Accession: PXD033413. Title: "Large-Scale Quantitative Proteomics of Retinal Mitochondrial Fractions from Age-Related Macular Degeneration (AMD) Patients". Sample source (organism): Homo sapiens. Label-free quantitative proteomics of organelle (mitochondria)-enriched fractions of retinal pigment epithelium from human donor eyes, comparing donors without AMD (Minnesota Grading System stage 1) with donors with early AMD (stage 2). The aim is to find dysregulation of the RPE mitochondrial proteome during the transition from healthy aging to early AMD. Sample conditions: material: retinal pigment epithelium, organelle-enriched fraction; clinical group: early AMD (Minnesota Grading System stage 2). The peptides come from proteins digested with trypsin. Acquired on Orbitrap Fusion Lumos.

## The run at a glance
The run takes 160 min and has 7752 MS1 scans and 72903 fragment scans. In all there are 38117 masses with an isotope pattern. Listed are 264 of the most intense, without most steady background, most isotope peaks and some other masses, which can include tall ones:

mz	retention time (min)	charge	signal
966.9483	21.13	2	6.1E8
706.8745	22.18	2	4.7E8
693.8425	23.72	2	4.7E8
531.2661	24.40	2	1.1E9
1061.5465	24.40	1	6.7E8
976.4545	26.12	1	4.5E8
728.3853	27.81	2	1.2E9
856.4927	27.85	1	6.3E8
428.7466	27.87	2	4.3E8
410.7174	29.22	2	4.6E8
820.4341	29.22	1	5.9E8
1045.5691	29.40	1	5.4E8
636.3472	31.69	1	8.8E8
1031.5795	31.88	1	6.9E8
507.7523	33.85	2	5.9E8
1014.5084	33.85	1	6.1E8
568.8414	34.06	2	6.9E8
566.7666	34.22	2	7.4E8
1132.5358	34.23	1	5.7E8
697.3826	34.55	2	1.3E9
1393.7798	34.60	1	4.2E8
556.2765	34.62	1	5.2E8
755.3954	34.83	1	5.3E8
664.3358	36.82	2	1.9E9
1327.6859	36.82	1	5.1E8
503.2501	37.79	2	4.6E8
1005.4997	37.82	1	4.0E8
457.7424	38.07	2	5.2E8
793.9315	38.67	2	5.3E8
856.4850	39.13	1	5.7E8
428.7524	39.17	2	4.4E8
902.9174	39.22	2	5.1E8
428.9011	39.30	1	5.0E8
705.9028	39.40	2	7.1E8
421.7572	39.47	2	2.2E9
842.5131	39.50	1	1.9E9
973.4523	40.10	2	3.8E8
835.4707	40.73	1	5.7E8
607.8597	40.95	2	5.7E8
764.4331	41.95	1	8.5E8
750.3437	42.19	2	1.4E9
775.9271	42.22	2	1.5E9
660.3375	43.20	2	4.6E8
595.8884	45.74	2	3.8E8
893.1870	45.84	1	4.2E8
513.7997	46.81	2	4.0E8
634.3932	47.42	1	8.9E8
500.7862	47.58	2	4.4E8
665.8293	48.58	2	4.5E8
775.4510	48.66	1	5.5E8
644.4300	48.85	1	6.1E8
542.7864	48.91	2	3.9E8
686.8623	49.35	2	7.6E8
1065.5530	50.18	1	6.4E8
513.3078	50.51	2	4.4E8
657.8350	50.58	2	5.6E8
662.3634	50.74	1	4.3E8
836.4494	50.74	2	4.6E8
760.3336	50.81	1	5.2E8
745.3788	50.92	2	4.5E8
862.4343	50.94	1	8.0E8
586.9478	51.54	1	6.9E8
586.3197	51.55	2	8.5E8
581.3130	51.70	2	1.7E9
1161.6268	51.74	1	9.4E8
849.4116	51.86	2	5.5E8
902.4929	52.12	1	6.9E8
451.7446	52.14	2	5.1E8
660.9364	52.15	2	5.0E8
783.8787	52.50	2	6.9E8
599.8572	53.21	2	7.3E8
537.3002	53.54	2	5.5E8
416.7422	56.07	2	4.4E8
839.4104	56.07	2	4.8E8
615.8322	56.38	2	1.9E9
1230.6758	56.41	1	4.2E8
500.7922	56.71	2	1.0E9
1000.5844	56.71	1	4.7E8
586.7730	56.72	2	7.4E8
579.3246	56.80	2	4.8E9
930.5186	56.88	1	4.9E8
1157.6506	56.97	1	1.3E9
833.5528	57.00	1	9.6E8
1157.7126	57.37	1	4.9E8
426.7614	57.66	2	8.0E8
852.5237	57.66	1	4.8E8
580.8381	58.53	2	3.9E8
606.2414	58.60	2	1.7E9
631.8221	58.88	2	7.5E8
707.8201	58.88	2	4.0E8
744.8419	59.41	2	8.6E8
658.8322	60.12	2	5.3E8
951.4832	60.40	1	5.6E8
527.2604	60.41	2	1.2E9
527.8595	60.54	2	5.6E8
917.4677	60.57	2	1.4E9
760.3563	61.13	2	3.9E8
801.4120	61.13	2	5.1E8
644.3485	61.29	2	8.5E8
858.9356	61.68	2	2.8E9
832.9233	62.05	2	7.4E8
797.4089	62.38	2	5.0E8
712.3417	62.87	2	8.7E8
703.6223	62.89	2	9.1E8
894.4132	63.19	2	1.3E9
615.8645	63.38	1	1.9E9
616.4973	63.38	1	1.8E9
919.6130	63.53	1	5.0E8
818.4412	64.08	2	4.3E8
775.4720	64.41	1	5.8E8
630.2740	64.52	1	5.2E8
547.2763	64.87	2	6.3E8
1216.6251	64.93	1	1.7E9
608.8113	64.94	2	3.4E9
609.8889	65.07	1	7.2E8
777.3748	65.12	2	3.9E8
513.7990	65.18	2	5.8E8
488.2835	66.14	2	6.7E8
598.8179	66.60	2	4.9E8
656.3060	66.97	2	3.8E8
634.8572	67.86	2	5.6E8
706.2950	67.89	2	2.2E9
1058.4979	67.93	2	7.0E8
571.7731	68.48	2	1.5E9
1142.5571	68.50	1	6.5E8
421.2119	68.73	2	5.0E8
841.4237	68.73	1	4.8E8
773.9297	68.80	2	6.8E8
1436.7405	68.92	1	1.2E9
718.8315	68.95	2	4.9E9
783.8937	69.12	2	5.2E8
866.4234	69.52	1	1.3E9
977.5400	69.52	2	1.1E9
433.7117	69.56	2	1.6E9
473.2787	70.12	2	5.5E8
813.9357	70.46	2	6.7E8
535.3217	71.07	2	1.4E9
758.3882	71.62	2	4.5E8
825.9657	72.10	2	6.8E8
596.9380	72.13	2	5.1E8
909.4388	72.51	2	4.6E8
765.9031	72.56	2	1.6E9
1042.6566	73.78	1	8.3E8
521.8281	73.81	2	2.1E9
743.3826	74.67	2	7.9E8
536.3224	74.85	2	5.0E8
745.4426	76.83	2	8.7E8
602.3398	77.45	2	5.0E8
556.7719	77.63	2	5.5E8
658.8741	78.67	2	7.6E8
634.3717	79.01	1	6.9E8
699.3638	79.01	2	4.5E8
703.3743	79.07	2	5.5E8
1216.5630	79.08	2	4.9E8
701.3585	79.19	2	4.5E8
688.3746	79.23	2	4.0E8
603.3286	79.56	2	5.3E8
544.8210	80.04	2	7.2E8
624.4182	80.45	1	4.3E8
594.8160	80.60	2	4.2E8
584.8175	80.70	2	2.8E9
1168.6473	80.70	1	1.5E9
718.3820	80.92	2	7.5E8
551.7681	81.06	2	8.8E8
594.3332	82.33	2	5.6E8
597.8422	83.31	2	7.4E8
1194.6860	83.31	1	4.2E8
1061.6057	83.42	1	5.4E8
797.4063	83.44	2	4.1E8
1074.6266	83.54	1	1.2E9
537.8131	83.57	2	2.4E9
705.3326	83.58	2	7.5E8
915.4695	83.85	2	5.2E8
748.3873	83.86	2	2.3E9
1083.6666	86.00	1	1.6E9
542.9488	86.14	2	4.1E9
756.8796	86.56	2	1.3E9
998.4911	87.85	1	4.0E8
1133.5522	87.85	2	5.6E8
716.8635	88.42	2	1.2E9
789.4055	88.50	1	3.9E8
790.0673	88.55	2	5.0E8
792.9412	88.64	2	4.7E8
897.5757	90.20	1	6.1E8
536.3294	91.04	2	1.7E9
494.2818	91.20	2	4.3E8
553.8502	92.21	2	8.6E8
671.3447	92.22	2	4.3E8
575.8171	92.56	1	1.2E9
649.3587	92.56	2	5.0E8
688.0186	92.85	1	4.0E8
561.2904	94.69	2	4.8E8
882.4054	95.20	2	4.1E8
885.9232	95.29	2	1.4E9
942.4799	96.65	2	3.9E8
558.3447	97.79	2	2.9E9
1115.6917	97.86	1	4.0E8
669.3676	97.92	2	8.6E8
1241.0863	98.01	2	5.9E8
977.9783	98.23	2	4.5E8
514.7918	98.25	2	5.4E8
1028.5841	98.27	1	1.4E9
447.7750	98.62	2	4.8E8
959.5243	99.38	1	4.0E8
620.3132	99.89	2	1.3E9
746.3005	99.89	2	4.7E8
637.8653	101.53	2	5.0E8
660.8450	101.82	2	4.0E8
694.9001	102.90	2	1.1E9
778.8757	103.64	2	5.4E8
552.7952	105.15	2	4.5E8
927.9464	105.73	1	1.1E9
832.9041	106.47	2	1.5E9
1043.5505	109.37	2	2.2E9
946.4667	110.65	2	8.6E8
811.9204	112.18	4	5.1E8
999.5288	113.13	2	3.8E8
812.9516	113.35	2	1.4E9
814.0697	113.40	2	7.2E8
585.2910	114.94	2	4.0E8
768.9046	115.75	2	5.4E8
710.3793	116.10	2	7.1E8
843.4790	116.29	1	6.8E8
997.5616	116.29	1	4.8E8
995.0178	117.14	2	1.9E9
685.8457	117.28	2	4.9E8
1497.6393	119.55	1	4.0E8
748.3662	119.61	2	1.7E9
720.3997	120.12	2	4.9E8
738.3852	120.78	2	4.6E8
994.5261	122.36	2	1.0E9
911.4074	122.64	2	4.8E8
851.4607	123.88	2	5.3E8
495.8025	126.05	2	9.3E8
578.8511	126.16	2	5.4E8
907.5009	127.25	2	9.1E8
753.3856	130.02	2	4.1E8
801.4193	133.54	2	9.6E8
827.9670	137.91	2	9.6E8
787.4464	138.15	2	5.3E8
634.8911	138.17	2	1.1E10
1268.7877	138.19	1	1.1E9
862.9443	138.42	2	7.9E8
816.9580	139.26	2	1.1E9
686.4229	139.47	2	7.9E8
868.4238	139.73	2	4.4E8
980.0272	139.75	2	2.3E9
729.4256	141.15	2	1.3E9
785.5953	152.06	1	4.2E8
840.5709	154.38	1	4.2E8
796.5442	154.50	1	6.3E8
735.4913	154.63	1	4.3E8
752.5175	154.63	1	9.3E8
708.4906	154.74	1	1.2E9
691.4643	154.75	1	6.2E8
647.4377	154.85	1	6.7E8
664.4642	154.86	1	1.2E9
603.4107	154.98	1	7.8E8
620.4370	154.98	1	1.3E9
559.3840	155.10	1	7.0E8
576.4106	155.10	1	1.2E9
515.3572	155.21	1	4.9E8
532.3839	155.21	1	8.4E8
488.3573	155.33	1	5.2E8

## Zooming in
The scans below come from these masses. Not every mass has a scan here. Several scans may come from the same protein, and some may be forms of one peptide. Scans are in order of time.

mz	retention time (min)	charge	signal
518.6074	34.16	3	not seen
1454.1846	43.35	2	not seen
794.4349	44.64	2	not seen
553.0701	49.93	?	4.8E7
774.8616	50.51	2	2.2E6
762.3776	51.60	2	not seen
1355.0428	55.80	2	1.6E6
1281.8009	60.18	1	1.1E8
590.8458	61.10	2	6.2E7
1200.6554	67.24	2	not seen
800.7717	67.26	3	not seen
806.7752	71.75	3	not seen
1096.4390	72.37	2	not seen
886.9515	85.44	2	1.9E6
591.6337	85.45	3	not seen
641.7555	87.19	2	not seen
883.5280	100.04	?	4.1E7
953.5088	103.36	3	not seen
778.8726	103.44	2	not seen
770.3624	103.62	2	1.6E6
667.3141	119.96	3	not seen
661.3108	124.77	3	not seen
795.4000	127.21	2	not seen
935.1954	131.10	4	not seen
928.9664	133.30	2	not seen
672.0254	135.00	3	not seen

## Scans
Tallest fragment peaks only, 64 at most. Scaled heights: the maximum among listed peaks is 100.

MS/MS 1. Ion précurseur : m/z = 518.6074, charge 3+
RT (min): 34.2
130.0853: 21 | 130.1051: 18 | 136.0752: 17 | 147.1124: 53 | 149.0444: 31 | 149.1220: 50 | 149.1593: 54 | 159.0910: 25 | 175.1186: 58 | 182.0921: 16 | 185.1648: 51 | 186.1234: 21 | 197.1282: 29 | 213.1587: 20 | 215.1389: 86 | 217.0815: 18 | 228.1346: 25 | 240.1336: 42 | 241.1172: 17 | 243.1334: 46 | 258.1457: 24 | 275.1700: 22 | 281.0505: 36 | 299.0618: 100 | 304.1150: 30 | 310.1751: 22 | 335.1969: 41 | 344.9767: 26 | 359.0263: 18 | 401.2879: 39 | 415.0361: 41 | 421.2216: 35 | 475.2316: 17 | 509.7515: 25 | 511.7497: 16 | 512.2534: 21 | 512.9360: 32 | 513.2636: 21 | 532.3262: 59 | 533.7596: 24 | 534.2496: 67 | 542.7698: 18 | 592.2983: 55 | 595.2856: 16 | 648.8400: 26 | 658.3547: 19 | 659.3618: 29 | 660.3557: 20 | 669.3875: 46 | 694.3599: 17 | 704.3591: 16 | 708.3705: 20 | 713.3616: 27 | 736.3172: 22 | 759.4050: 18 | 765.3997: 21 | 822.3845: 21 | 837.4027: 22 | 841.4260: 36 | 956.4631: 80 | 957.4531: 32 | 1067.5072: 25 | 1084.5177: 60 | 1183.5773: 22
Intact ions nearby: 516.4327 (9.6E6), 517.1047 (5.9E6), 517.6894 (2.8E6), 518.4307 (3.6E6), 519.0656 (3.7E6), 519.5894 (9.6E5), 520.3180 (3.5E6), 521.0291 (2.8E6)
ID: KEIVQDGDHMIIR, probability 99%
Ion assignments: 175.1186 -> y1, 401.2879 -> y3, 532.3262 -> y4, 669.3875 -> y5, 335.1969 -> y5++, 841.4260 -> y7, 421.2216 -> y7++, 956.4631 -> y8, 1084.5177 -> y9, 542.7698 -> y9++, 1183.5773 -> y10, 592.2983 -> y10++, 648.8400 -> y11++, 713.3616 -> y12++, 258.1457 -> b2, 511.7497 -> b9++, 533.7596 -> y9-H2O++, 534.2496 -> y9-NH3++, 704.3591 -> y12-H2O++, 240.1336 -> b2-H2O, 241.1172 -> b2-NH3, 512.9360 -> parent-NH3+++, 185.1648 -> IV-CO internal, 213.1587 -> IV internal, 215.1389 -> EI-CO internal, 228.1346 -> VQ internal, 243.1334 -> EI internal, 512.2534 -> b9++ iso1

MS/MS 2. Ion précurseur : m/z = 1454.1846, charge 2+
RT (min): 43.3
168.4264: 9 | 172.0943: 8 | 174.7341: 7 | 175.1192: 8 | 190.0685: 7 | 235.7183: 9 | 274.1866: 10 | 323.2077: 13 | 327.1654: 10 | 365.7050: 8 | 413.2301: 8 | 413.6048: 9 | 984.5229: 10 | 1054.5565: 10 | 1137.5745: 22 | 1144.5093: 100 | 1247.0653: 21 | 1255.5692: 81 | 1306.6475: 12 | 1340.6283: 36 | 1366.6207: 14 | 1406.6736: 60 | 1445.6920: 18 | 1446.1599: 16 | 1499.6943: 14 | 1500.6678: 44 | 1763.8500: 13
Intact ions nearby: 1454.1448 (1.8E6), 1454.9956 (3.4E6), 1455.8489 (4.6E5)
ID: VIANPPKAEEEQTC[Carbamidomethyl]PVPQEEEEEVR, probability 90%
Ion assignments: 175.1192 -> y1, 274.1866 -> y2, 1144.5093 -> y9, 1340.6283 -> y11, 1500.6678 -> y12, 1255.5692 -> y21++, 1306.6475 -> b12, 1763.8500 -> b16, 1247.0653 -> y21-NH3++, 1445.6920 -> parent-NH3++, 323.2077 -> PPK internal

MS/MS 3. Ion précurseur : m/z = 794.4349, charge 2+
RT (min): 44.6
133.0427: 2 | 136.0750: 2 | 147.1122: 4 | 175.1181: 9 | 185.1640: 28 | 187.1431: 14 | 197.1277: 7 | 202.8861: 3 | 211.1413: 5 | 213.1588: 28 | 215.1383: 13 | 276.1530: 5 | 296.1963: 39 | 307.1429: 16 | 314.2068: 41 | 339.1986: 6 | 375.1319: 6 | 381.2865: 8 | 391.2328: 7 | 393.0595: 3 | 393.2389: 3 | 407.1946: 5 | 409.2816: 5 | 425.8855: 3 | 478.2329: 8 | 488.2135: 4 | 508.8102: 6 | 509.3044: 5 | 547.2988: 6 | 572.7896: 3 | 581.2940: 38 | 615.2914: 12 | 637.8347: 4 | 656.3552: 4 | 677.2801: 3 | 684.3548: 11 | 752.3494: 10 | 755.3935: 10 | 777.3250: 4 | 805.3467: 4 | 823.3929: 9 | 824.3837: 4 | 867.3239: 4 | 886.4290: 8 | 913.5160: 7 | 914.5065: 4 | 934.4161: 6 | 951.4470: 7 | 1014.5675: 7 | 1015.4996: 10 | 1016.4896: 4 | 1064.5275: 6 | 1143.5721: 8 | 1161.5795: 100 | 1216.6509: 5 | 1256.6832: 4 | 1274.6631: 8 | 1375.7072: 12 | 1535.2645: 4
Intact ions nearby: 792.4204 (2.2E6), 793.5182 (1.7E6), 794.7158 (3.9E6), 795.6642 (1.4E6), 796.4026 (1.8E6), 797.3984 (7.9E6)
ID: VLTLPLQAHHAMEK, probability 99%
Ion assignments: 147.1122 -> y1, 276.1530 -> y2, 407.1946 -> y3, 478.2329 -> y4, 615.2914 -> y5, 752.3494 -> y6, 823.3929 -> y7, 951.4470 -> y8, 1064.5275 -> y9, 1161.5795 -> y10, 581.2940 -> y10++, 1274.6631 -> y11, 637.8347 -> y11++, 1375.7072 -> y12, 213.1588 -> b2, 314.2068 -> b3, 934.4161 -> y8-NH3, 1143.5721 -> y10-H2O, 296.1963 -> b3-H2O, 409.2816 -> b4-H2O, 185.1640 -> a2, 187.1431 -> LT-CO internal, 197.1277 -> LT-H2O internal, 211.1413 -> LP internal, 215.1383 -> LT internal, 547.2988 -> PLQAH internal, 684.3548 -> PLQAHH internal

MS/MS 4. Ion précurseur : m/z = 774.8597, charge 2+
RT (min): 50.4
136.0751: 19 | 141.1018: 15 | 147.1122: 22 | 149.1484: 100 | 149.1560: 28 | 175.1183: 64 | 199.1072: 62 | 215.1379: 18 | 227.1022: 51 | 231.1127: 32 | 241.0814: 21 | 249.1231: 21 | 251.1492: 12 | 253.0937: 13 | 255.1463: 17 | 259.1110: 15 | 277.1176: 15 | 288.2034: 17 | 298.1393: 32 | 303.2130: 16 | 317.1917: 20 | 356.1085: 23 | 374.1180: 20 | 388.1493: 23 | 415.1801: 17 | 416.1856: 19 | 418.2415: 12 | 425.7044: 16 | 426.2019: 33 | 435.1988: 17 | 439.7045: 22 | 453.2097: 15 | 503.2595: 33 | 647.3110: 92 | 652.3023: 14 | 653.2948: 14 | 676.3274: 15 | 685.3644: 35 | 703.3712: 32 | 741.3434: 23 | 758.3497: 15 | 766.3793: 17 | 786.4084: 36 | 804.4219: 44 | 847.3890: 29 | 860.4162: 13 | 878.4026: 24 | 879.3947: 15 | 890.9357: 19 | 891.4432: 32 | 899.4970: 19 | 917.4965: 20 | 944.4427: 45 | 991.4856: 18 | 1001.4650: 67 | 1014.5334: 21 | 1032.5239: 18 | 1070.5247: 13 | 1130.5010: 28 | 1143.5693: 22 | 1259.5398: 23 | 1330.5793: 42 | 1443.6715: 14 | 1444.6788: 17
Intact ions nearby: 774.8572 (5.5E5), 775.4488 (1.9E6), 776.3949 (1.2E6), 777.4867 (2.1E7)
ID: no peptide assigned

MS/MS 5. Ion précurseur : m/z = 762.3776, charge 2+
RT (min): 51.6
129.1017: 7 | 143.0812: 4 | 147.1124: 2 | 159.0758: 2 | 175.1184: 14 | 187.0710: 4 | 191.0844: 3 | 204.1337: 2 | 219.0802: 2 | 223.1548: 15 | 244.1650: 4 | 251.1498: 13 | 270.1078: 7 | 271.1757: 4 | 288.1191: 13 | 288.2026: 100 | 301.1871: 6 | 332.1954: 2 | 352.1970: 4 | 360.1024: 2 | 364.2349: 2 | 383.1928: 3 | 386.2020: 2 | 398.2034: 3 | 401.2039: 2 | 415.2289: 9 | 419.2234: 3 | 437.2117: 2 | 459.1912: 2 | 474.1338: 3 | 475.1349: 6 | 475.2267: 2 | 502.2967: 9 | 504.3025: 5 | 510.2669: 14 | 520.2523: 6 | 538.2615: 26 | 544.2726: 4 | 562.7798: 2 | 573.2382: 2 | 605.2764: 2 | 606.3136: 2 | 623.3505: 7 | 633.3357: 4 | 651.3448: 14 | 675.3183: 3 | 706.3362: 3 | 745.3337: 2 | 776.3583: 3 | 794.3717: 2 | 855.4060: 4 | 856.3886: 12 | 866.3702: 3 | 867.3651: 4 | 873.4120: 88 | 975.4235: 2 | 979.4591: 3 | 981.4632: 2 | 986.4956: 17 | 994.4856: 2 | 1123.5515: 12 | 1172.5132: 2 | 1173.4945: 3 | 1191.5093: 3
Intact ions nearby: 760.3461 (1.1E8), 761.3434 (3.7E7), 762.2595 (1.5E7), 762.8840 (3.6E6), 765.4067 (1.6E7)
ID: GETIHIPTMENGPK, probability 99%
Ion assignments: 147.1124 -> y1, 244.1650 -> y2, 301.1871 -> y3, 415.2289 -> y4, 544.2726 -> y5, 675.3183 -> y6, 776.3583 -> y7, 873.4120 -> y8, 437.2117 -> y8++, 986.4956 -> y9, 1123.5515 -> y10, 187.0710 -> b2, 288.1191 -> b3, 401.2039 -> b4, 538.2615 -> b5, 651.3448 -> b6, 129.1017 -> y1-H2O, 398.2034 -> y4-NH3, 855.4060 -> y8-H2O, 856.3886 -> y8-NH3, 270.1078 -> b3-H2O, 383.1928 -> b4-H2O, 520.2523 -> b5-H2O, 633.3357 -> b6-H2O, 159.0758 -> a2, 510.2669 -> a5, 623.3505 -> a6, 223.1548 -> IH-CO internal, 251.1498 -> IH internal, 352.1970 -> TIH internal, 364.2349 -> IHI internal, 459.1912 -> PTME internal

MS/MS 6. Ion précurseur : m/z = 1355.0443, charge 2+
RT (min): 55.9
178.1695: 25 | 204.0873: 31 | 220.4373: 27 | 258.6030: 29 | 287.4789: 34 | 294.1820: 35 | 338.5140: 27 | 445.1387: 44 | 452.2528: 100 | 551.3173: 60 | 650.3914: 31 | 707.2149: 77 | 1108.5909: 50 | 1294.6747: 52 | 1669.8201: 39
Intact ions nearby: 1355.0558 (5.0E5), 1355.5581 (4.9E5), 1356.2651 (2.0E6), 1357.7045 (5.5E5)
ID: [Acetyl]-MDC[Carbamidomethyl]SNGC[Carbamidomethyl]SAEC[Carbamidomethyl]TGEGGSKEVVGTFK, probability 90%
Ion assignments: 294.1820 -> y2, 452.2528 -> y4, 551.3173 -> y5, 650.3914 -> y6, 1108.5909 -> y11, 1294.6747 -> y13, 707.2149 -> b6

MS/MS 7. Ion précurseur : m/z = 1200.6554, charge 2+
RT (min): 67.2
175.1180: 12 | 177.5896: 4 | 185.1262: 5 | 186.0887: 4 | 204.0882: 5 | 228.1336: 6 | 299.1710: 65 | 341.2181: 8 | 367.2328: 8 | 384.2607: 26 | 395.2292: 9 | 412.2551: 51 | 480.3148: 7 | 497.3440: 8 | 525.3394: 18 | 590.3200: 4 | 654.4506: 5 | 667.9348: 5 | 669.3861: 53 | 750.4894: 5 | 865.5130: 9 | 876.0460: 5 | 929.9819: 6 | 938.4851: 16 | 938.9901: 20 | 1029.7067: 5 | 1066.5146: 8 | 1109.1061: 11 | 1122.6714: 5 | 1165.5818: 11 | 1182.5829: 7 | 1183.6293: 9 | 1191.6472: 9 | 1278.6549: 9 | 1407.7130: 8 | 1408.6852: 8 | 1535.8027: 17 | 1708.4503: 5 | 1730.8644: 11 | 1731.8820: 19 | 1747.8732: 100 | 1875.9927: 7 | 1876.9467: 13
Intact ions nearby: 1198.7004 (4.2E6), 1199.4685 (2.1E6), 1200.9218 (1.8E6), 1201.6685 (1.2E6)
ID: IANLLKPDKEIVQD[Dehydrated]GDHMIIR, probability 45% / IANLLKPDKEIVQDGD[Dehydrated]HMIIR, probability 45%
Ion assignments (best match): 175.1180 -> y1, 669.3861 -> y5, 1066.5146 -> y9, 1165.5818 -> y10, 1278.6549 -> y11, 1407.7130 -> y12, 1535.8027 -> y13, 1747.8732 -> y15, 1875.9927 -> y16, 938.4851 -> y16++, 185.1262 -> b2, 299.1710 -> b3, 412.2551 -> b4, 525.3394 -> b5, 750.4894 -> b7, 865.5130 -> b8, 1122.6714 -> b10, 384.2607 -> y3-NH3, 1730.8644 -> y15-NH3, 929.9819 -> y16-NH3++, 395.2292 -> b4-NH3, 497.3440 -> a5, 1191.6472 -> parent-H2O++, 186.0887 -> AN internal, 228.1336 -> NL internal, 341.2181 -> NLL internal, 938.9901 -> y16++ iso1, 1731.8820 -> y15-NH3 iso1

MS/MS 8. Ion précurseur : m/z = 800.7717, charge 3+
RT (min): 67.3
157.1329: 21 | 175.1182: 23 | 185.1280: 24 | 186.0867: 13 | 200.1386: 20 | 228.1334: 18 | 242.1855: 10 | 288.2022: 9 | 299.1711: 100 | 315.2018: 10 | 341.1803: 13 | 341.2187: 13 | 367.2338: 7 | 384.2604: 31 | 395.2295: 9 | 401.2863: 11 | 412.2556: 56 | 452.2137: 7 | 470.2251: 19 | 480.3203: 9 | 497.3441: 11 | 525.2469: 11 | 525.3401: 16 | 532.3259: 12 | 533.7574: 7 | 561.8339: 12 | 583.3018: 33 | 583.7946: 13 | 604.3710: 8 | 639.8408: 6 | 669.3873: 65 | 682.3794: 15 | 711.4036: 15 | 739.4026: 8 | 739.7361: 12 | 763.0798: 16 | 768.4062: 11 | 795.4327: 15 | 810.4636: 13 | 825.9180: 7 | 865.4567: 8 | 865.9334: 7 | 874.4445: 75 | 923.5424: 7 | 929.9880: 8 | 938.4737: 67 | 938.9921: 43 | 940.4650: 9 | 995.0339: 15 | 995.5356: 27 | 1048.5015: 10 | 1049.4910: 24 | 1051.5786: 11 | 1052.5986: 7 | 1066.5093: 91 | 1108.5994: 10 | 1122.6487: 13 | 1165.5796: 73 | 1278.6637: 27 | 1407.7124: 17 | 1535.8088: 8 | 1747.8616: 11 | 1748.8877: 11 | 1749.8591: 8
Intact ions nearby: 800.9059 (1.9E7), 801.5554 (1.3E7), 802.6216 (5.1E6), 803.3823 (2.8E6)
ID: IANLLKPDKEIVQDGD[Dehydrated]HMIIR, probability 45% / IANLLKPDKEIVQD[Dehydrated]GDHMIIR, probability 45%
Ion assignments (best match): 175.1182 -> y1, 288.2022 -> y2, 401.2863 -> y3, 532.3259 -> y4, 669.3873 -> y5, 1066.5093 -> y9, 533.7574 -> y9++, 1165.5796 -> y10, 583.3018 -> y10++, 1278.6637 -> y11, 639.8408 -> y11++, 1407.7124 -> y12, 1535.8088 -> y13, 768.4062 -> y13++, 825.9180 -> y14++, 1747.8616 -> y15, 874.4445 -> y15++, 938.4737 -> y16++, 995.0339 -> y17++, 1051.5786 -> y18++, 1108.5994 -> y19++, 739.4026 -> y19+++, 763.0798 -> y20+++, 185.1280 -> b2, 299.1711 -> b3, 412.2556 -> b4, 525.3401 -> b5, 1122.6487 -> b10, 561.8339 -> b10++, 384.2604 -> y3-NH3, 1048.5015 -> y9-H2O, 1049.4910 -> y9-NH3, 525.2469 -> y9-NH3++, 865.9334 -> y15-NH3++, 929.9880 -> y16-NH3++, 395.2295 -> b4-NH3, 367.2338 -> b7-NH3++, 157.1329 -> a2, 497.3441 -> a5, 186.0867 -> AN internal, 200.1386 -> NL-CO internal, 228.1334 -> NL internal, 242.1855 -> LK internal, 341.1803 -> KPD internal, 341.2187 -> NLL internal, 470.2251 -> PDKE internal, 682.3794 -> PDKEIV internal, 739.7361 -> y19+++ iso1, 995.5356 -> y17++ iso1

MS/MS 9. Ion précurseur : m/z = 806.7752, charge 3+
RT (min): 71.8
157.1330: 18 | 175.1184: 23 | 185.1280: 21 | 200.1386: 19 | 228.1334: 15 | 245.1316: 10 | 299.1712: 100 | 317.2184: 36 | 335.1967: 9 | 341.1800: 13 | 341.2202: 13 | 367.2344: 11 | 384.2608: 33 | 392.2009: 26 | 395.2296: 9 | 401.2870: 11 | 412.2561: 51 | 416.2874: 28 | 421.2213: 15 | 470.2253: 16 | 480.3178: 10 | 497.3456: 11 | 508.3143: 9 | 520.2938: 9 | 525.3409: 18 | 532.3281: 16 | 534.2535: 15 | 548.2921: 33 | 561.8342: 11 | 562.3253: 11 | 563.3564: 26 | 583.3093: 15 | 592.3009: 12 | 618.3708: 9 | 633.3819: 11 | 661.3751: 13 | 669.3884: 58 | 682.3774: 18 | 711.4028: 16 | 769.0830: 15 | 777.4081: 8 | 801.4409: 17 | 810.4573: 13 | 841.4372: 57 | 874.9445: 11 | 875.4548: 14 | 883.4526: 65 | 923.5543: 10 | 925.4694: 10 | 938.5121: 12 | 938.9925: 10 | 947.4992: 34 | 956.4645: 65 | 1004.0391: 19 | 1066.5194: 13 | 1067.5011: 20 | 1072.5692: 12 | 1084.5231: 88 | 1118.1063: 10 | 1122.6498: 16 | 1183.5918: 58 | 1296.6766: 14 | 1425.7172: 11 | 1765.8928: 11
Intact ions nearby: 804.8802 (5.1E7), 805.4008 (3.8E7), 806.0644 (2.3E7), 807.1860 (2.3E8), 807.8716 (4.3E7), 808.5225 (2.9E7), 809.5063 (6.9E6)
Compared with scan 1, the neutral mass is about 864.50 Da heavier. Recurring here: that scan's y5, y5++, y7, y7++, y8, y9, y10 and y10++. Shifted by that mass: that scan's b2 to 1122.6498 (b10 here).
ID: IANLLKPDKEIVQDGDHMIIR, probability 99%
Ion assignments: 175.1184 -> y1, 401.2870 -> y3, 532.3281 -> y4, 669.3884 -> y5, 335.1967 -> y5++, 841.4372 -> y7, 421.2213 -> y7++, 956.4645 -> y8, 1084.5231 -> y9, 1183.5918 -> y10, 592.3009 -> y10++, 1296.6766 -> y11, 1425.7172 -> y12, 777.4081 -> y13++, 1765.8928 -> y15, 883.4526 -> y15++, 947.4992 -> y16++, 1004.0391 -> y17++, 769.0830 -> y20+++, 185.1280 -> b2, 299.1712 -> b3, 412.2561 -> b4, 525.3409 -> b5, 1122.6498 -> b10, 561.8342 -> b10++, 618.3708 -> b11++, 384.2608 -> y3-NH3, 470.2253 -> y8-NH3++, 1066.5194 -> y9-H2O, 1067.5011 -> y9-NH3, 534.2535 -> y9-NH3++, 874.9445 -> y15-NH3++, 938.9925 -> y16-NH3++, 395.2296 -> b4-NH3, 508.3143 -> b5-NH3, 367.2344 -> b7-NH3++, 157.1330 -> a2, 497.3456 -> a5, 200.1386 -> NL-CO internal, 228.1334 -> NL internal, 245.1316 -> MI internal, 341.1800 -> KPD internal, 341.2202 -> NLL internal, 583.3093 -> PDKEI internal, 682.3774 -> PDKEIV internal

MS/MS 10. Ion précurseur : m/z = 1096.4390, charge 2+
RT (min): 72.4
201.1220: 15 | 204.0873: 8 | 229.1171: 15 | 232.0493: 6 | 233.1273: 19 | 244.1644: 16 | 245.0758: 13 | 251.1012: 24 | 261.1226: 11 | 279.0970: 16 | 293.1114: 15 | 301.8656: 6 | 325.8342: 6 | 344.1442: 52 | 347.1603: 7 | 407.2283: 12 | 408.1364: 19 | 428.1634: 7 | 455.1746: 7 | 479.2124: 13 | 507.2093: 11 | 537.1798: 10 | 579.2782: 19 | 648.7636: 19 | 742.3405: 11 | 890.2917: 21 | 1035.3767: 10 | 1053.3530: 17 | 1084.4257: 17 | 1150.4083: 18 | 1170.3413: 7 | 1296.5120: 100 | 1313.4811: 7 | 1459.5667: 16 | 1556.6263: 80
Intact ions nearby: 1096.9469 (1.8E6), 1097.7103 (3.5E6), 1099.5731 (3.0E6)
ID: VEDYEPYPDD[Dehydrated]GMGYGDYPK, probability 75% / VEDYEPYPD[Dehydrated]DGMGYGDYPK, probability 10%
Ion assignments (best match): 244.1644 -> y2, 407.2283 -> y3, 579.2782 -> y5, 742.3405 -> y6, 1084.4257 -> y10, 1296.5120 -> y12, 648.7636 -> y12++, 1459.5667 -> y13, 1556.6263 -> y14, 229.1171 -> b2, 344.1442 -> b3, 507.2093 -> b4, 201.1220 -> a2, 479.2124 -> a4, 233.1273 -> PY-CO internal, 245.0758 -> ED internal, 251.1012 -> DY-CO internal, 261.1226 -> PY internal, 279.0970 -> DY internal, 293.1114 -> YE internal, 408.1364 -> EDY internal, 537.1798 -> EDYE internal

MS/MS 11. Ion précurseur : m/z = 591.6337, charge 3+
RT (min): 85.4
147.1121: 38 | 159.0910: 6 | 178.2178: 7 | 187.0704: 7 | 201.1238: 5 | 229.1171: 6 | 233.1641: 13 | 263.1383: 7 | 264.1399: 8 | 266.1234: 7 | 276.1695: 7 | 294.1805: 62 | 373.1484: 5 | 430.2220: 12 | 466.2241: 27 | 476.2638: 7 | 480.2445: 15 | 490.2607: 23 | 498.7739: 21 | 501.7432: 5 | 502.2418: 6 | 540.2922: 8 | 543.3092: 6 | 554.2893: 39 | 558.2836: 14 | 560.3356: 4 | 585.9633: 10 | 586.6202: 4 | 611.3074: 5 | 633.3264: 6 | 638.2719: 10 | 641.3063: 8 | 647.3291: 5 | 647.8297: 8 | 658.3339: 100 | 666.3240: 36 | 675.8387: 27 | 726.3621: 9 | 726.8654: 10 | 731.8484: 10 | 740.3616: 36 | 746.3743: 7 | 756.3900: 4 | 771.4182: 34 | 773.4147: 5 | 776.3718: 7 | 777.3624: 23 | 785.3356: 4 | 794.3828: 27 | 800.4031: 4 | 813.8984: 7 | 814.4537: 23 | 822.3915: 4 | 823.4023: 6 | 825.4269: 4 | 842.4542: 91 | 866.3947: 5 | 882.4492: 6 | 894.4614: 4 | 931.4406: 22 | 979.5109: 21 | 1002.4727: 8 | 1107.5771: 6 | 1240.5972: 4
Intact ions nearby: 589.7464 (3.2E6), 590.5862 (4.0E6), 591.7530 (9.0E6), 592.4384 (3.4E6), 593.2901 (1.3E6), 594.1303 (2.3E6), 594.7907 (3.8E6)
ID: RC[Carbamidomethyl]ILDLAHQWGEFK, probability 99%
Ion assignments: 147.1121 -> y1, 294.1805 -> y2, 480.2445 -> y4, 666.3240 -> y5, 794.3828 -> y6, 931.4406 -> y7, 466.2241 -> y7++, 1002.4727 -> y8, 501.7432 -> y8++, 558.2836 -> y9++, 430.2220 -> b3, 543.3092 -> b4, 658.3339 -> b5, 771.4182 -> b6, 842.4542 -> b7, 979.5109 -> b8, 490.2607 -> b8++, 1107.5771 -> b9, 554.2893 -> b9++, 647.3291 -> b10++, 675.8387 -> b11++, 740.3616 -> b12++, 813.8984 -> b13++, 276.1695 -> y2-H2O, 776.3718 -> y6-H2O, 777.3624 -> y6-NH3, 641.3063 -> b5-NH3, 825.4269 -> b7-NH3, 731.8484 -> b12-NH3++, 814.4537 -> a7, 585.9633 -> parent-NH3+++, 187.0704 -> GE internal, 201.1238 -> LD-CO internal, 229.1171 -> LD internal, 266.1234 -> HQ internal, 373.1484 -> WGE internal, 159.0910 -> imm(W), 502.2418 -> y8++ iso1

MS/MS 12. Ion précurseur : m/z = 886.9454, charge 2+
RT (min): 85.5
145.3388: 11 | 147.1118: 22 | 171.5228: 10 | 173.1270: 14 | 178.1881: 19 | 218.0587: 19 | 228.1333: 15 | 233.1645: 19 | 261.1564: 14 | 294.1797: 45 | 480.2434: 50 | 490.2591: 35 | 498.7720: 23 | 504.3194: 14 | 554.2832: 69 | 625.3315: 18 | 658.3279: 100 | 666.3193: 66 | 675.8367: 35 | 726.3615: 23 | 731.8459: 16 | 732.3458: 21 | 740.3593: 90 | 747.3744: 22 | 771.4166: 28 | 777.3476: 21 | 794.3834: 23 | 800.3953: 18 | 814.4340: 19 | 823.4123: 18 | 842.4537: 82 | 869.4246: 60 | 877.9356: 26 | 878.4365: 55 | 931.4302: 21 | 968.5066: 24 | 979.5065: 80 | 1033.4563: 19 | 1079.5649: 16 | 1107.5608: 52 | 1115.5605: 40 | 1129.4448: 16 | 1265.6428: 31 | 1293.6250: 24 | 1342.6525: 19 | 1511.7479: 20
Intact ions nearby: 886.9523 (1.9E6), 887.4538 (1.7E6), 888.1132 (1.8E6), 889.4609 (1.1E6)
The same neutral mass as scan 11, at another charge and at about the same time. Recurring here: scan 11's b11++, b12++, y1, y2, y4, y5, y6 and y7.
ID: RC[Carbamidomethyl]ILDLAHQWGEFK, probability 99%
Ion assignments: 147.1118 -> y1, 294.1797 -> y2, 480.2434 -> y4, 666.3193 -> y5, 794.3834 -> y6, 931.4302 -> y7, 1115.5605 -> y9, 658.3279 -> b5, 771.4166 -> b6, 842.4537 -> b7, 979.5065 -> b8, 490.2591 -> b8++, 1107.5608 -> b9, 554.2832 -> b9++, 1293.6250 -> b10, 675.8367 -> b11++, 740.3593 -> b12++, 777.3476 -> y6-NH3, 800.3953 -> y13-NH3++, 731.8459 -> b12-NH3++, 1079.5649 -> a9, 1265.6428 -> a10, 877.9356 -> parent-H2O++, 878.4365 -> parent-NH3++, 732.3458 -> b12-NH3++ iso1

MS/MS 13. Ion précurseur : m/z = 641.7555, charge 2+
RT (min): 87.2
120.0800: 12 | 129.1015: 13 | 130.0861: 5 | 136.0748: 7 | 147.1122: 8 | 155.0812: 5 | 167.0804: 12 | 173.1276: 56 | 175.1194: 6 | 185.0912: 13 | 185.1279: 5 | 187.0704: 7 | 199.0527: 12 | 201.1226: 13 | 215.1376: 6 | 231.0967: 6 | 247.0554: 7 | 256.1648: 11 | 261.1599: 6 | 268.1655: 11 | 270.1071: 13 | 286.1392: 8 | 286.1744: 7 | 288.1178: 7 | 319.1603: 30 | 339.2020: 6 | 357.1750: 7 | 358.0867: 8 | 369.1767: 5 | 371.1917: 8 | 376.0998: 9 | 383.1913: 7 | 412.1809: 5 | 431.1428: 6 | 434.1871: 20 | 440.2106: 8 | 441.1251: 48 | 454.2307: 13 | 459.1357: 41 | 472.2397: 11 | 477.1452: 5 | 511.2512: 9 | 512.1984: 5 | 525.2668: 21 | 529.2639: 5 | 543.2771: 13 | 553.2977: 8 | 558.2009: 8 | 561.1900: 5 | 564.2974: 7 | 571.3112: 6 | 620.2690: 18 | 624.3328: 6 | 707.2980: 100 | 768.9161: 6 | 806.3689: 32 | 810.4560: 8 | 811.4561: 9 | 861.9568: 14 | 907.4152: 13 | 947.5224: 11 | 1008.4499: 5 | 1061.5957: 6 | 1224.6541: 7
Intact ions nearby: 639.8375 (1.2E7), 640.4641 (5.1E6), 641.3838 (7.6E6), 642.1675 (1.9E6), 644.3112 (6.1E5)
ID: C[Pyro-carbamidomethyl]MTTVSWDGDK, probability 75%
Ion assignments: 147.1122 -> y1, 319.1603 -> y3, 434.1871 -> y4, 620.2690 -> y5, 707.2980 -> y6, 806.3689 -> y7, 907.4152 -> y8, 1008.4499 -> y9, 376.0998 -> b3, 477.1452 -> b4, 129.1015 -> y1-H2O, 130.0861 -> y1-NH3, 358.0867 -> b3-H2O, 459.1357 -> b4-H2O, 558.2009 -> b5-H2O, 247.0554 -> a2

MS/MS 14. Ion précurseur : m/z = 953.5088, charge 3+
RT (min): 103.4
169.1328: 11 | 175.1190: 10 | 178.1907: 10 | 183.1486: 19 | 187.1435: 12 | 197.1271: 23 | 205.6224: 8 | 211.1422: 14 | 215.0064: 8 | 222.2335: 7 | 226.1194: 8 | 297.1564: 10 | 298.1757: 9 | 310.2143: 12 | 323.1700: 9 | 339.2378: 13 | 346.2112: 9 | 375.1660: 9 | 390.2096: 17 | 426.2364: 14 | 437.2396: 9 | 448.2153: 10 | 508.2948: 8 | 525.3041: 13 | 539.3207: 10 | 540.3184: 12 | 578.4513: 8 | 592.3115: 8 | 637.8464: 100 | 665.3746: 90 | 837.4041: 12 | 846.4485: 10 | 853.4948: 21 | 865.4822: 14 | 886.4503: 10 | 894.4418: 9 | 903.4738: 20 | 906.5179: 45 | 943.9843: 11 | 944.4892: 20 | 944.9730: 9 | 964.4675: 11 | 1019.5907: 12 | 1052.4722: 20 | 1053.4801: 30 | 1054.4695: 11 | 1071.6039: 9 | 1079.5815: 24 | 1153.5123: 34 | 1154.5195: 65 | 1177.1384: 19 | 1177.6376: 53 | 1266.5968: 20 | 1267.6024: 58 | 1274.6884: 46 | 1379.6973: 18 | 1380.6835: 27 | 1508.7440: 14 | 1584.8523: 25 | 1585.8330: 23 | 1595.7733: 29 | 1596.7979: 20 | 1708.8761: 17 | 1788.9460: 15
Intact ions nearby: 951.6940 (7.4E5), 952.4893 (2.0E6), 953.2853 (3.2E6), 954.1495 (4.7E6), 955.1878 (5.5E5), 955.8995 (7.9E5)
ID: GSTFLPEPLKPQAAFPPQSSLPPPAQR, probability 90%
Ion assignments: 175.1190 -> y1, 665.3746 -> y6, 865.4822 -> y8, 1177.6376 -> y11, 1274.6884 -> y12, 637.8464 -> y12++, 846.4485 -> y16++, 1788.9460 -> y17, 1177.1384 -> y22++, 1584.8523 -> b15, 375.1660 -> b4-H2O, 297.1564 -> PQA internal, 298.1757 -> SLP internal, 323.1700 -> PPQ internal, 339.2378 -> PLK internal, 437.2396 -> LPEP internal
Probable second peptide in the scan: VPLSQLLTSEDMTVSQR [z=2] - 197.1271 -> b2, 310.2143 -> b3, 390.2096 -> y3, 525.3041 -> b5, 1052.4722 -> y9, 1153.5123 -> y10, 1266.5968 -> y11

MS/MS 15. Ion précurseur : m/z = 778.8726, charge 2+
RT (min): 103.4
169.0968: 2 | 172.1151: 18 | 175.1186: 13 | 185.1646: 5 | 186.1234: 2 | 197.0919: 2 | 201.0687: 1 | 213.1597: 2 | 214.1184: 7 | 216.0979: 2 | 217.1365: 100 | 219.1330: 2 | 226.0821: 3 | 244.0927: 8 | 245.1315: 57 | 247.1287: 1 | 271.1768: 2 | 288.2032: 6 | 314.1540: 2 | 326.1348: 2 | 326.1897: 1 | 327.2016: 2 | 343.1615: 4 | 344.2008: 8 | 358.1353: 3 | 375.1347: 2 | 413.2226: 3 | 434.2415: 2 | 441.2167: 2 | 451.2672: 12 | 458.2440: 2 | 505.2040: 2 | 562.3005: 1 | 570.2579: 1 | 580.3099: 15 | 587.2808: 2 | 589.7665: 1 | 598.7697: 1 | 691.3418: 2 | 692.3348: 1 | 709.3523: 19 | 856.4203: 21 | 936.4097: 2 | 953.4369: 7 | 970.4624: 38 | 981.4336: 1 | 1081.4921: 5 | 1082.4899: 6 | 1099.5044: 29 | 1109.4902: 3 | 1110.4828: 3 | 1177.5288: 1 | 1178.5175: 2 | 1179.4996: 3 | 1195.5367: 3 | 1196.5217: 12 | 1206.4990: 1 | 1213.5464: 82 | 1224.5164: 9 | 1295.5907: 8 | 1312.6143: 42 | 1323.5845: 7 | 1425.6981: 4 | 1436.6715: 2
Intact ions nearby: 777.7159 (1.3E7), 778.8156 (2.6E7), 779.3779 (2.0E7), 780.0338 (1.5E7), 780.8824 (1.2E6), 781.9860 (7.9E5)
ID: MLVNENFEEYLR, probability 99%
Ion assignments: 175.1186 -> y1, 288.2032 -> y2, 451.2672 -> y3, 580.3099 -> y4, 709.3523 -> y5, 856.4203 -> y6, 970.4624 -> y7, 1099.5044 -> y8, 1213.5464 -> y9, 1312.6143 -> y10, 1425.6981 -> y11, 245.1315 -> b2, 344.2008 -> b3, 458.2440 -> b4, 587.2808 -> b5, 271.1768 -> y2-NH3, 434.2415 -> y3-NH3, 562.3005 -> y4-H2O, 691.3418 -> y5-H2O, 953.4369 -> y7-NH3, 1081.4921 -> y8-H2O, 1195.5367 -> y9-H2O, 1196.5217 -> y9-NH3, 598.7697 -> y9-NH3++, 1295.5907 -> y10-NH3, 326.1897 -> b3-H2O, 441.2167 -> b4-NH3, 570.2579 -> b5-NH3, 217.1365 -> a2, 185.1646 -> LV-CO internal, 186.1234 -> VN-CO internal, 213.1597 -> LV internal, 214.1184 -> VN internal, 216.0979 -> NE-CO internal, 226.0821 -> NE-H2O internal, 244.0927 -> NE internal, 327.2016 -> LVN internal, 343.1615 -> VNE internal, 358.1353 -> NEN internal, 505.2040 -> NENF internal, 1082.4899 -> y8-H2O iso1

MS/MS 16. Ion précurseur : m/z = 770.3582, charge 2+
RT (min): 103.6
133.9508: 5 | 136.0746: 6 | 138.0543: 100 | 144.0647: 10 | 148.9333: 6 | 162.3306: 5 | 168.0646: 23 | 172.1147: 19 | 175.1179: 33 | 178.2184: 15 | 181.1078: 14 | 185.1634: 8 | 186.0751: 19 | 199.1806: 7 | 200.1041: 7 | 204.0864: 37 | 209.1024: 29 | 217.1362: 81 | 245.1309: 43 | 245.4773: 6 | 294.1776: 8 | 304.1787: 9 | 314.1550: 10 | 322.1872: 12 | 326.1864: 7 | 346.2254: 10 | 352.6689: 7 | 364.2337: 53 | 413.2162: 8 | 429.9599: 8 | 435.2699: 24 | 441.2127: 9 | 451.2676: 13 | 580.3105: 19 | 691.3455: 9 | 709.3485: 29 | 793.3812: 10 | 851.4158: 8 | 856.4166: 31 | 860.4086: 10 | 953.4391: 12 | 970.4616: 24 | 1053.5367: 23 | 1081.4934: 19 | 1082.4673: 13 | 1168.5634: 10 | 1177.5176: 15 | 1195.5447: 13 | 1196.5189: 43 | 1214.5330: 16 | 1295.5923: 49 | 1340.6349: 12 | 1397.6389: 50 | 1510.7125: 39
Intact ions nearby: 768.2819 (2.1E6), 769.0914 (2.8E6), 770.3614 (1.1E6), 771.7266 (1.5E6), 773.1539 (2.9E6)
Relative to scan 15, the neutral mass is about 17.03 Da lighter. Shared peaks include that scan's b2, y1, y3, y4, y5, y6 and y7. Moved by the same mass: scan 15's b4 to 441.2127, y9 to 1196.5189, y10 to 1295.5923.
ID: MLVN[Ammonia-loss]ENFEEYLR, probability 70%
Ion assignments: 175.1179 -> y1, 451.2676 -> y3, 580.3105 -> y4, 709.3485 -> y5, 856.4166 -> y6, 970.4616 -> y7, 1196.5189 -> y9, 1295.5923 -> y10, 245.1309 -> b2, 441.2127 -> b4, 691.3455 -> y5-H2O, 953.4391 -> y7-NH3, 1081.4934 -> y8-H2O, 1082.4673 -> y8-NH3, 326.1864 -> b3-H2O, 217.1362 -> a2, 136.0746 -> imm(Y)

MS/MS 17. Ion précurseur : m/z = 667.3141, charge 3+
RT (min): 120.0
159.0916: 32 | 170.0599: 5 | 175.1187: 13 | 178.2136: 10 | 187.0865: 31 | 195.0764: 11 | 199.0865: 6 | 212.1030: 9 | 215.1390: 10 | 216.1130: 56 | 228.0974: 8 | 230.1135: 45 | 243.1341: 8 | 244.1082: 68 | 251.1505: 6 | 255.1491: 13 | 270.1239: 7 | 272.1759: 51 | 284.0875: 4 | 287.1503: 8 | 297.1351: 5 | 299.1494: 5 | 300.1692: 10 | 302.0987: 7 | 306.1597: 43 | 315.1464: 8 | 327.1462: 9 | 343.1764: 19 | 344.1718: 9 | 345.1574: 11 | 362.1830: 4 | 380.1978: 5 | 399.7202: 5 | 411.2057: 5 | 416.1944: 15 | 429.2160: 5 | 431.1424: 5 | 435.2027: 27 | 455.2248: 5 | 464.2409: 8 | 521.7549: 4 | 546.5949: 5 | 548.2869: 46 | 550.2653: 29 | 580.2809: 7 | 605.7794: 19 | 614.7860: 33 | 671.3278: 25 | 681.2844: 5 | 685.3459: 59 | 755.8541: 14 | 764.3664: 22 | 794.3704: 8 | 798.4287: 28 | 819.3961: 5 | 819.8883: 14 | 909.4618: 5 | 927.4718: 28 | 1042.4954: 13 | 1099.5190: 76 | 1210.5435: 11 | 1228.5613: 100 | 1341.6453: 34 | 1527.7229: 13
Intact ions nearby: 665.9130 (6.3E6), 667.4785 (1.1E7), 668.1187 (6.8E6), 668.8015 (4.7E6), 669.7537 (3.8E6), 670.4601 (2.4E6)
ID: GWTQWIEGDELHLEMR, probability 99%
Ion assignments: 175.1187 -> y1, 306.1597 -> y2, 435.2027 -> y3, 548.2869 -> y4, 685.3459 -> y5, 343.1764 -> y5++, 798.4287 -> y6, 399.7202 -> y6++, 927.4718 -> y7, 464.2409 -> y7++, 1042.4954 -> y8, 521.7549 -> y8++, 1099.5190 -> y9, 550.2653 -> y9++, 1228.5613 -> y10, 614.7860 -> y10++, 1341.6453 -> y11, 671.3278 -> y11++, 1527.7229 -> y12, 764.3664 -> y12++, 244.1082 -> b2, 345.1574 -> b3, 909.4618 -> y7-H2O, 1210.5435 -> y10-H2O, 605.7794 -> y10-H2O++, 755.8541 -> y12-NH3++, 819.3961 -> y13-H2O++, 819.8883 -> y13-NH3++, 327.1462 -> b3-H2O, 216.1130 -> a2, 212.1030 -> TQ-H2O internal, 215.1390 -> IE-CO internal, 230.1135 -> TQ internal, 243.1341 -> IE internal, 251.1505 -> LH internal, 272.1759 -> WI-CO internal, 284.0875 -> EGD-H2O internal, 287.1503 -> QW-CO internal, 300.1692 -> WI internal, 302.0987 -> EGD internal, 315.1464 -> QW internal, 411.2057 -> WIE-H2O internal, 416.1944 -> WTQ internal, 429.2160 -> WIE internal, 431.1424 -> EGDE internal, 159.0916 -> imm(W)

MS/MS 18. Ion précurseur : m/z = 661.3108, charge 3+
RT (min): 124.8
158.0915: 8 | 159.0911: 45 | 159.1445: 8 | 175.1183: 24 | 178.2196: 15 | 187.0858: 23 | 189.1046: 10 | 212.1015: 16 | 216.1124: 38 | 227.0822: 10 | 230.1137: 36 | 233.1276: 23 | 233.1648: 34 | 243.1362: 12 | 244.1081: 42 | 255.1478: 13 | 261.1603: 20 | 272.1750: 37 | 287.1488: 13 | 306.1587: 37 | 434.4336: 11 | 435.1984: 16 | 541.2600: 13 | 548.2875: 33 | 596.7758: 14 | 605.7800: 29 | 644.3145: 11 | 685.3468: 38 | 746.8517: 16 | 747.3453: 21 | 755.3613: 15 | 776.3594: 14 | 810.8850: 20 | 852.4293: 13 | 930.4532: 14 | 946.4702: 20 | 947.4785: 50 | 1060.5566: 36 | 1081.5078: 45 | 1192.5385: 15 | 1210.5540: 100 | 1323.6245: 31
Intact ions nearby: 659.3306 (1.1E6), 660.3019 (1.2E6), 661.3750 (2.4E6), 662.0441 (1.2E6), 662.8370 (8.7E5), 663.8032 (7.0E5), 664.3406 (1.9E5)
Against scan 17, the neutral mass is about 18.01 Da lighter. The peaks in common include scan 17's b2, y1, y2, y3, y4 and y5. Moved by the same mass, divided by the ion's charge: that scan's y9 to 1081.5078, y9++ to 541.2600, y10 to 1210.5540, y10++ to 605.7800, y11 to 1323.6245.
ID: GWTQWIEGD[Dehydrated]ELHLEMR, probability 80% / GWTQWIEGDE[Dehydrated]LHLEMR, probability 10%
Ion assignments (best match): 175.1183 -> y1, 306.1587 -> y2, 435.1984 -> y3, 548.2875 -> y4, 685.3468 -> y5, 1081.5078 -> y9, 541.2600 -> y9++, 1210.5540 -> y10, 605.7800 -> y10++, 1323.6245 -> y11, 755.3613 -> y12++, 244.1081 -> b2, 158.0915 -> y1-NH3, 1192.5385 -> y10-H2O, 596.7758 -> y10-H2O++, 746.8517 -> y12-NH3++, 810.8850 -> y13-NH3++, 216.1124 -> a2, 212.1015 -> TQ-H2O internal, 230.1137 -> TQ internal, 243.1362 -> IE internal, 159.0911 -> imm(W)

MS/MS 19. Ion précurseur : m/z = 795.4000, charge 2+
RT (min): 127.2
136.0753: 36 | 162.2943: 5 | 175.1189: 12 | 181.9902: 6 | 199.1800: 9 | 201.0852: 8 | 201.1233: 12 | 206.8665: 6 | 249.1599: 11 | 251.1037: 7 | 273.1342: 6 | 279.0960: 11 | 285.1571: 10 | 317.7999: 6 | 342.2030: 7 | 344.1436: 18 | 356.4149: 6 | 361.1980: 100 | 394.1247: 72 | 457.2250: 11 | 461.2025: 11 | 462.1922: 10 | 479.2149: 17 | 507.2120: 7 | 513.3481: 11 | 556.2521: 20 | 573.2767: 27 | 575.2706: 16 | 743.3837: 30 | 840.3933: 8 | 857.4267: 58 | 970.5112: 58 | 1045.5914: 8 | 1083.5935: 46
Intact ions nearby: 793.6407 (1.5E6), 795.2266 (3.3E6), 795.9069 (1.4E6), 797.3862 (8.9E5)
ID: YDDILINGLPDWR, probability 99%
Ion assignments: 175.1189 -> y1, 361.1980 -> y2, 573.2767 -> y4, 743.3837 -> y6, 857.4267 -> y7, 970.5112 -> y8, 1083.5935 -> y9, 279.0960 -> b2, 394.1247 -> b3, 507.2120 -> b4, 556.2521 -> y4-NH3, 840.3933 -> y7-NH3, 251.1037 -> a2, 479.2149 -> a4, 285.1571 -> ING internal, 342.2030 -> DIL internal, 344.1436 -> DDI internal, 136.0753 -> imm(Y)

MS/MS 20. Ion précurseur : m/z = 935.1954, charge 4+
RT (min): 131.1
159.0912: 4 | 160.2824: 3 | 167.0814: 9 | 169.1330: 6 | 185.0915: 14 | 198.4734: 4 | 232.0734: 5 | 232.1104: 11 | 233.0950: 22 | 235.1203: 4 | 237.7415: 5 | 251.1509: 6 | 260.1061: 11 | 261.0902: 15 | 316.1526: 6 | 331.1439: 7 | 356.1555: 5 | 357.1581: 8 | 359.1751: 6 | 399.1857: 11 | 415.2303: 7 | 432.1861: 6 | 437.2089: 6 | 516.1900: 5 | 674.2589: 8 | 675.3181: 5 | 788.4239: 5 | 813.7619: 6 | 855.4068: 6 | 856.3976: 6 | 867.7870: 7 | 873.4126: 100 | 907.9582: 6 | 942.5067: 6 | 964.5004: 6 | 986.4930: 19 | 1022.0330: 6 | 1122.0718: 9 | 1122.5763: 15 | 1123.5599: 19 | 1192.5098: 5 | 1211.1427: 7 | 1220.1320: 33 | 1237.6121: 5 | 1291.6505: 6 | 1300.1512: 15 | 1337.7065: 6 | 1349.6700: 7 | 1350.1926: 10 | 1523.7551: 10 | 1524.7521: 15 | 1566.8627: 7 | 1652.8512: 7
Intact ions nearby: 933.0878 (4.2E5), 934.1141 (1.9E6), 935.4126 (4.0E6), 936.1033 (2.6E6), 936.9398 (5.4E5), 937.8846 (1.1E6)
Against scan 5, the neutral mass is about 2214.01 Da heavier. Recurring here: that scan's y4, y6, y8, y8++, y9 and y10.
ID: EMFGSGTAC[Carbamidomethyl]VVC[Carbamidomethyl]PVSDILYKGETIHIPTMENGPK, probability 90%
Ion assignments: 415.2303 -> y4, 675.3181 -> y6, 873.4126 -> y8, 437.2089 -> y8++, 986.4930 -> y9, 1123.5599 -> y10, 1337.7065 -> y12, 1523.7551 -> y14, 907.9582 -> y16++, 964.5004 -> y17++, 1122.0718 -> y20++, 1220.1320 -> y22++, 813.7619 -> y22+++, 1300.1512 -> y23++, 1349.6700 -> y24++, 261.0902 -> b2, 855.4068 -> y8-H2O, 856.3976 -> y8-NH3, 1211.1427 -> y22-H2O++, 1291.6505 -> y23-NH3++, 233.0950 -> a2, 232.0734 -> AC[Carbamidomethyl] internal, 232.1104 -> C[Carbamidomethyl]V-CO internal, 251.1509 -> IH internal, 260.1061 -> C[Carbamidomethyl]V internal, 316.1526 -> SDI internal, 331.1439 -> AC[Carbamidomethyl]V internal, 357.1581 -> VC[Carbamidomethyl]P internal, 359.1751 -> C[Carbamidomethyl]VV internal, 399.1857 -> PVSD internal, 1122.5763 -> y20++ iso1, 1524.7521 -> y14 iso1

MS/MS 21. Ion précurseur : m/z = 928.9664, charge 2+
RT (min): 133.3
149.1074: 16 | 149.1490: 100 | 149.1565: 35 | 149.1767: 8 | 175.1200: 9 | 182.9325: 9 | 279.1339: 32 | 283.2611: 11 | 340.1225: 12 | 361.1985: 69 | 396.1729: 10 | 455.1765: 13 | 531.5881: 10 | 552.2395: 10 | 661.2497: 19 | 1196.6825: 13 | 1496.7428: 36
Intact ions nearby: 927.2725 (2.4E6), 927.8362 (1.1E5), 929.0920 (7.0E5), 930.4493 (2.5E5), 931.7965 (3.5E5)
Compared with scan 19, this peptide measures about 267.13 Da heavier. The peaks in common include that scan's y1 and y2. Shifted by that mass: scan 19's b3 to 661.2497 (b5 here).
ID: [Gln->pyro-Glu]-QRYDDILINGLPDWR, probability 60%
Ion assignments: 175.1200 -> y1, 361.1985 -> y2, 1196.6825 -> y10, 661.2497 -> b5, 1496.7428 -> b13

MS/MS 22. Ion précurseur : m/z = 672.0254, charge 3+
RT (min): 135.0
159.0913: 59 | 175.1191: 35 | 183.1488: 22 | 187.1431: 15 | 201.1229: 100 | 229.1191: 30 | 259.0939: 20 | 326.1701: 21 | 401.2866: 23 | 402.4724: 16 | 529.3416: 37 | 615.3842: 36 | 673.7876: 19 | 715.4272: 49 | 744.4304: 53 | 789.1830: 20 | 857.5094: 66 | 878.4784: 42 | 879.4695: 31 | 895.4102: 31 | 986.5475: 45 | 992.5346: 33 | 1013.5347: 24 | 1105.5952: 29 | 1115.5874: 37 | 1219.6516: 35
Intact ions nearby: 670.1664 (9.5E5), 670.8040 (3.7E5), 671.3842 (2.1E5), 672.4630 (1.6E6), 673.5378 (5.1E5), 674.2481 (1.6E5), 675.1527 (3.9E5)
ID: GSITLWHNLNYWQLLR, probability 99%
Ion assignments: 175.1191 -> y1, 401.2866 -> y3, 529.3416 -> y4, 715.4272 -> y5, 878.4784 -> y6, 992.5346 -> y7, 1105.5952 -> y8, 1219.6516 -> y9, 159.0913 -> imm(W)
Probable second peptide in the scan: DLEELEVILRD [z=2] - 229.1191 -> b2, 615.3842 -> y5, 857.5094 -> y7, 986.5475 -> y8, 1115.5874 -> y9

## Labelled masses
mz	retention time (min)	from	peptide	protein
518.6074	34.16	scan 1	KEIVQDGDHMIIR	RBP1
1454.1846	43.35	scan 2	VIANPPKAEEEQTC[Carbamidomethyl]PVPQEEEEEVR	ADIPOR1
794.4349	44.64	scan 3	VLTLPLQAHHAMEK	ADIPOR1
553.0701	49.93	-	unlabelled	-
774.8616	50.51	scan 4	unlabelled	-
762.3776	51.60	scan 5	GETIHIPTMENGPK	BCAT1
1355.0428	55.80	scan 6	[Acetyl]-MDC[Carbamidomethyl]SNGC[Carbamidomethyl]SAEC[Carbamidomethyl]TGEGGSKEVVGTFK	a variant or close relative of BCAT1
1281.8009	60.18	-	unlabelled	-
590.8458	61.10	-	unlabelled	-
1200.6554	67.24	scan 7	IANLLKPDKEIVQD[Dehydrated]GDHMIIR (site uncertain)	RBP1
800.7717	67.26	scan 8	IANLLKPDKEIVQDGD[Dehydrated]HMIIR (site uncertain)	RBP1
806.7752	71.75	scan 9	IANLLKPDKEIVQDGDHMIIR	RBP1
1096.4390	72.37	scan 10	VEDYEPYPDD[Dehydrated]GMGYGDYPK (site uncertain)	NDUFB8
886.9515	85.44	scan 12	RC[Carbamidomethyl]ILDLAHQWGEFK	BCAT1
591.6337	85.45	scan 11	RC[Carbamidomethyl]ILDLAHQWGEFK	BCAT1
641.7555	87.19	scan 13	C[Pyro-carbamidomethyl]MTTVSWDGDK (uncertain)	RBP1, if the peptide is right
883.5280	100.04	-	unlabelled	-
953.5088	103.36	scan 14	GSTFLPEPLKPQAAFPPQSSLPPPAQR	SYNJ1
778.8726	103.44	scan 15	MLVNENFEEYLR	RBP1
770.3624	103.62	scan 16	MLVN[Ammonia-loss]ENFEEYLR (uncertain)	RBP1, if the peptide is right
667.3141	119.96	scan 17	GWTQWIEGDELHLEMR	RBP1
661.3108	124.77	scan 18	GWTQWIEGD[Dehydrated]ELHLEMR (site uncertain)	RBP1
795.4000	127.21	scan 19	YDDILINGLPDWR	DNAJC1
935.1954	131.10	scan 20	EMFGSGTAC[Carbamidomethyl]VVC[Carbamidomethyl]PVSDILYKGETIHIPTMENGPK	BCAT1
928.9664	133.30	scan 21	[Gln->pyro-Glu]-QRYDDILINGLPDWR (uncertain)	DNAJC1, if the peptide is right
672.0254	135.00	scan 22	GSITLWHNLNYWQLLR	CROT

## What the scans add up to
- Scans 1, 7, 8, 9, 15, 17 and 18: 4 peptides of Retinol-binding protein 1 (RBP1, P09455). These scans cover residues 11-22, 33-53 and 106-121 of its 135 residues. Scans 13 and 16 may belong here too.
- Scans 2 and 3: 2 peptides of Adiponectin receptor protein 1 (ADIPOR1, Q96A54). These scans cover residues 41-79 of its 375 residues.
- Scans 5, 6, 11, 12 and 20: 4 peptides of Branched-chain-amino-acid aminotransferase, cytosolic (BCAT1, P54687) or of its close relatives.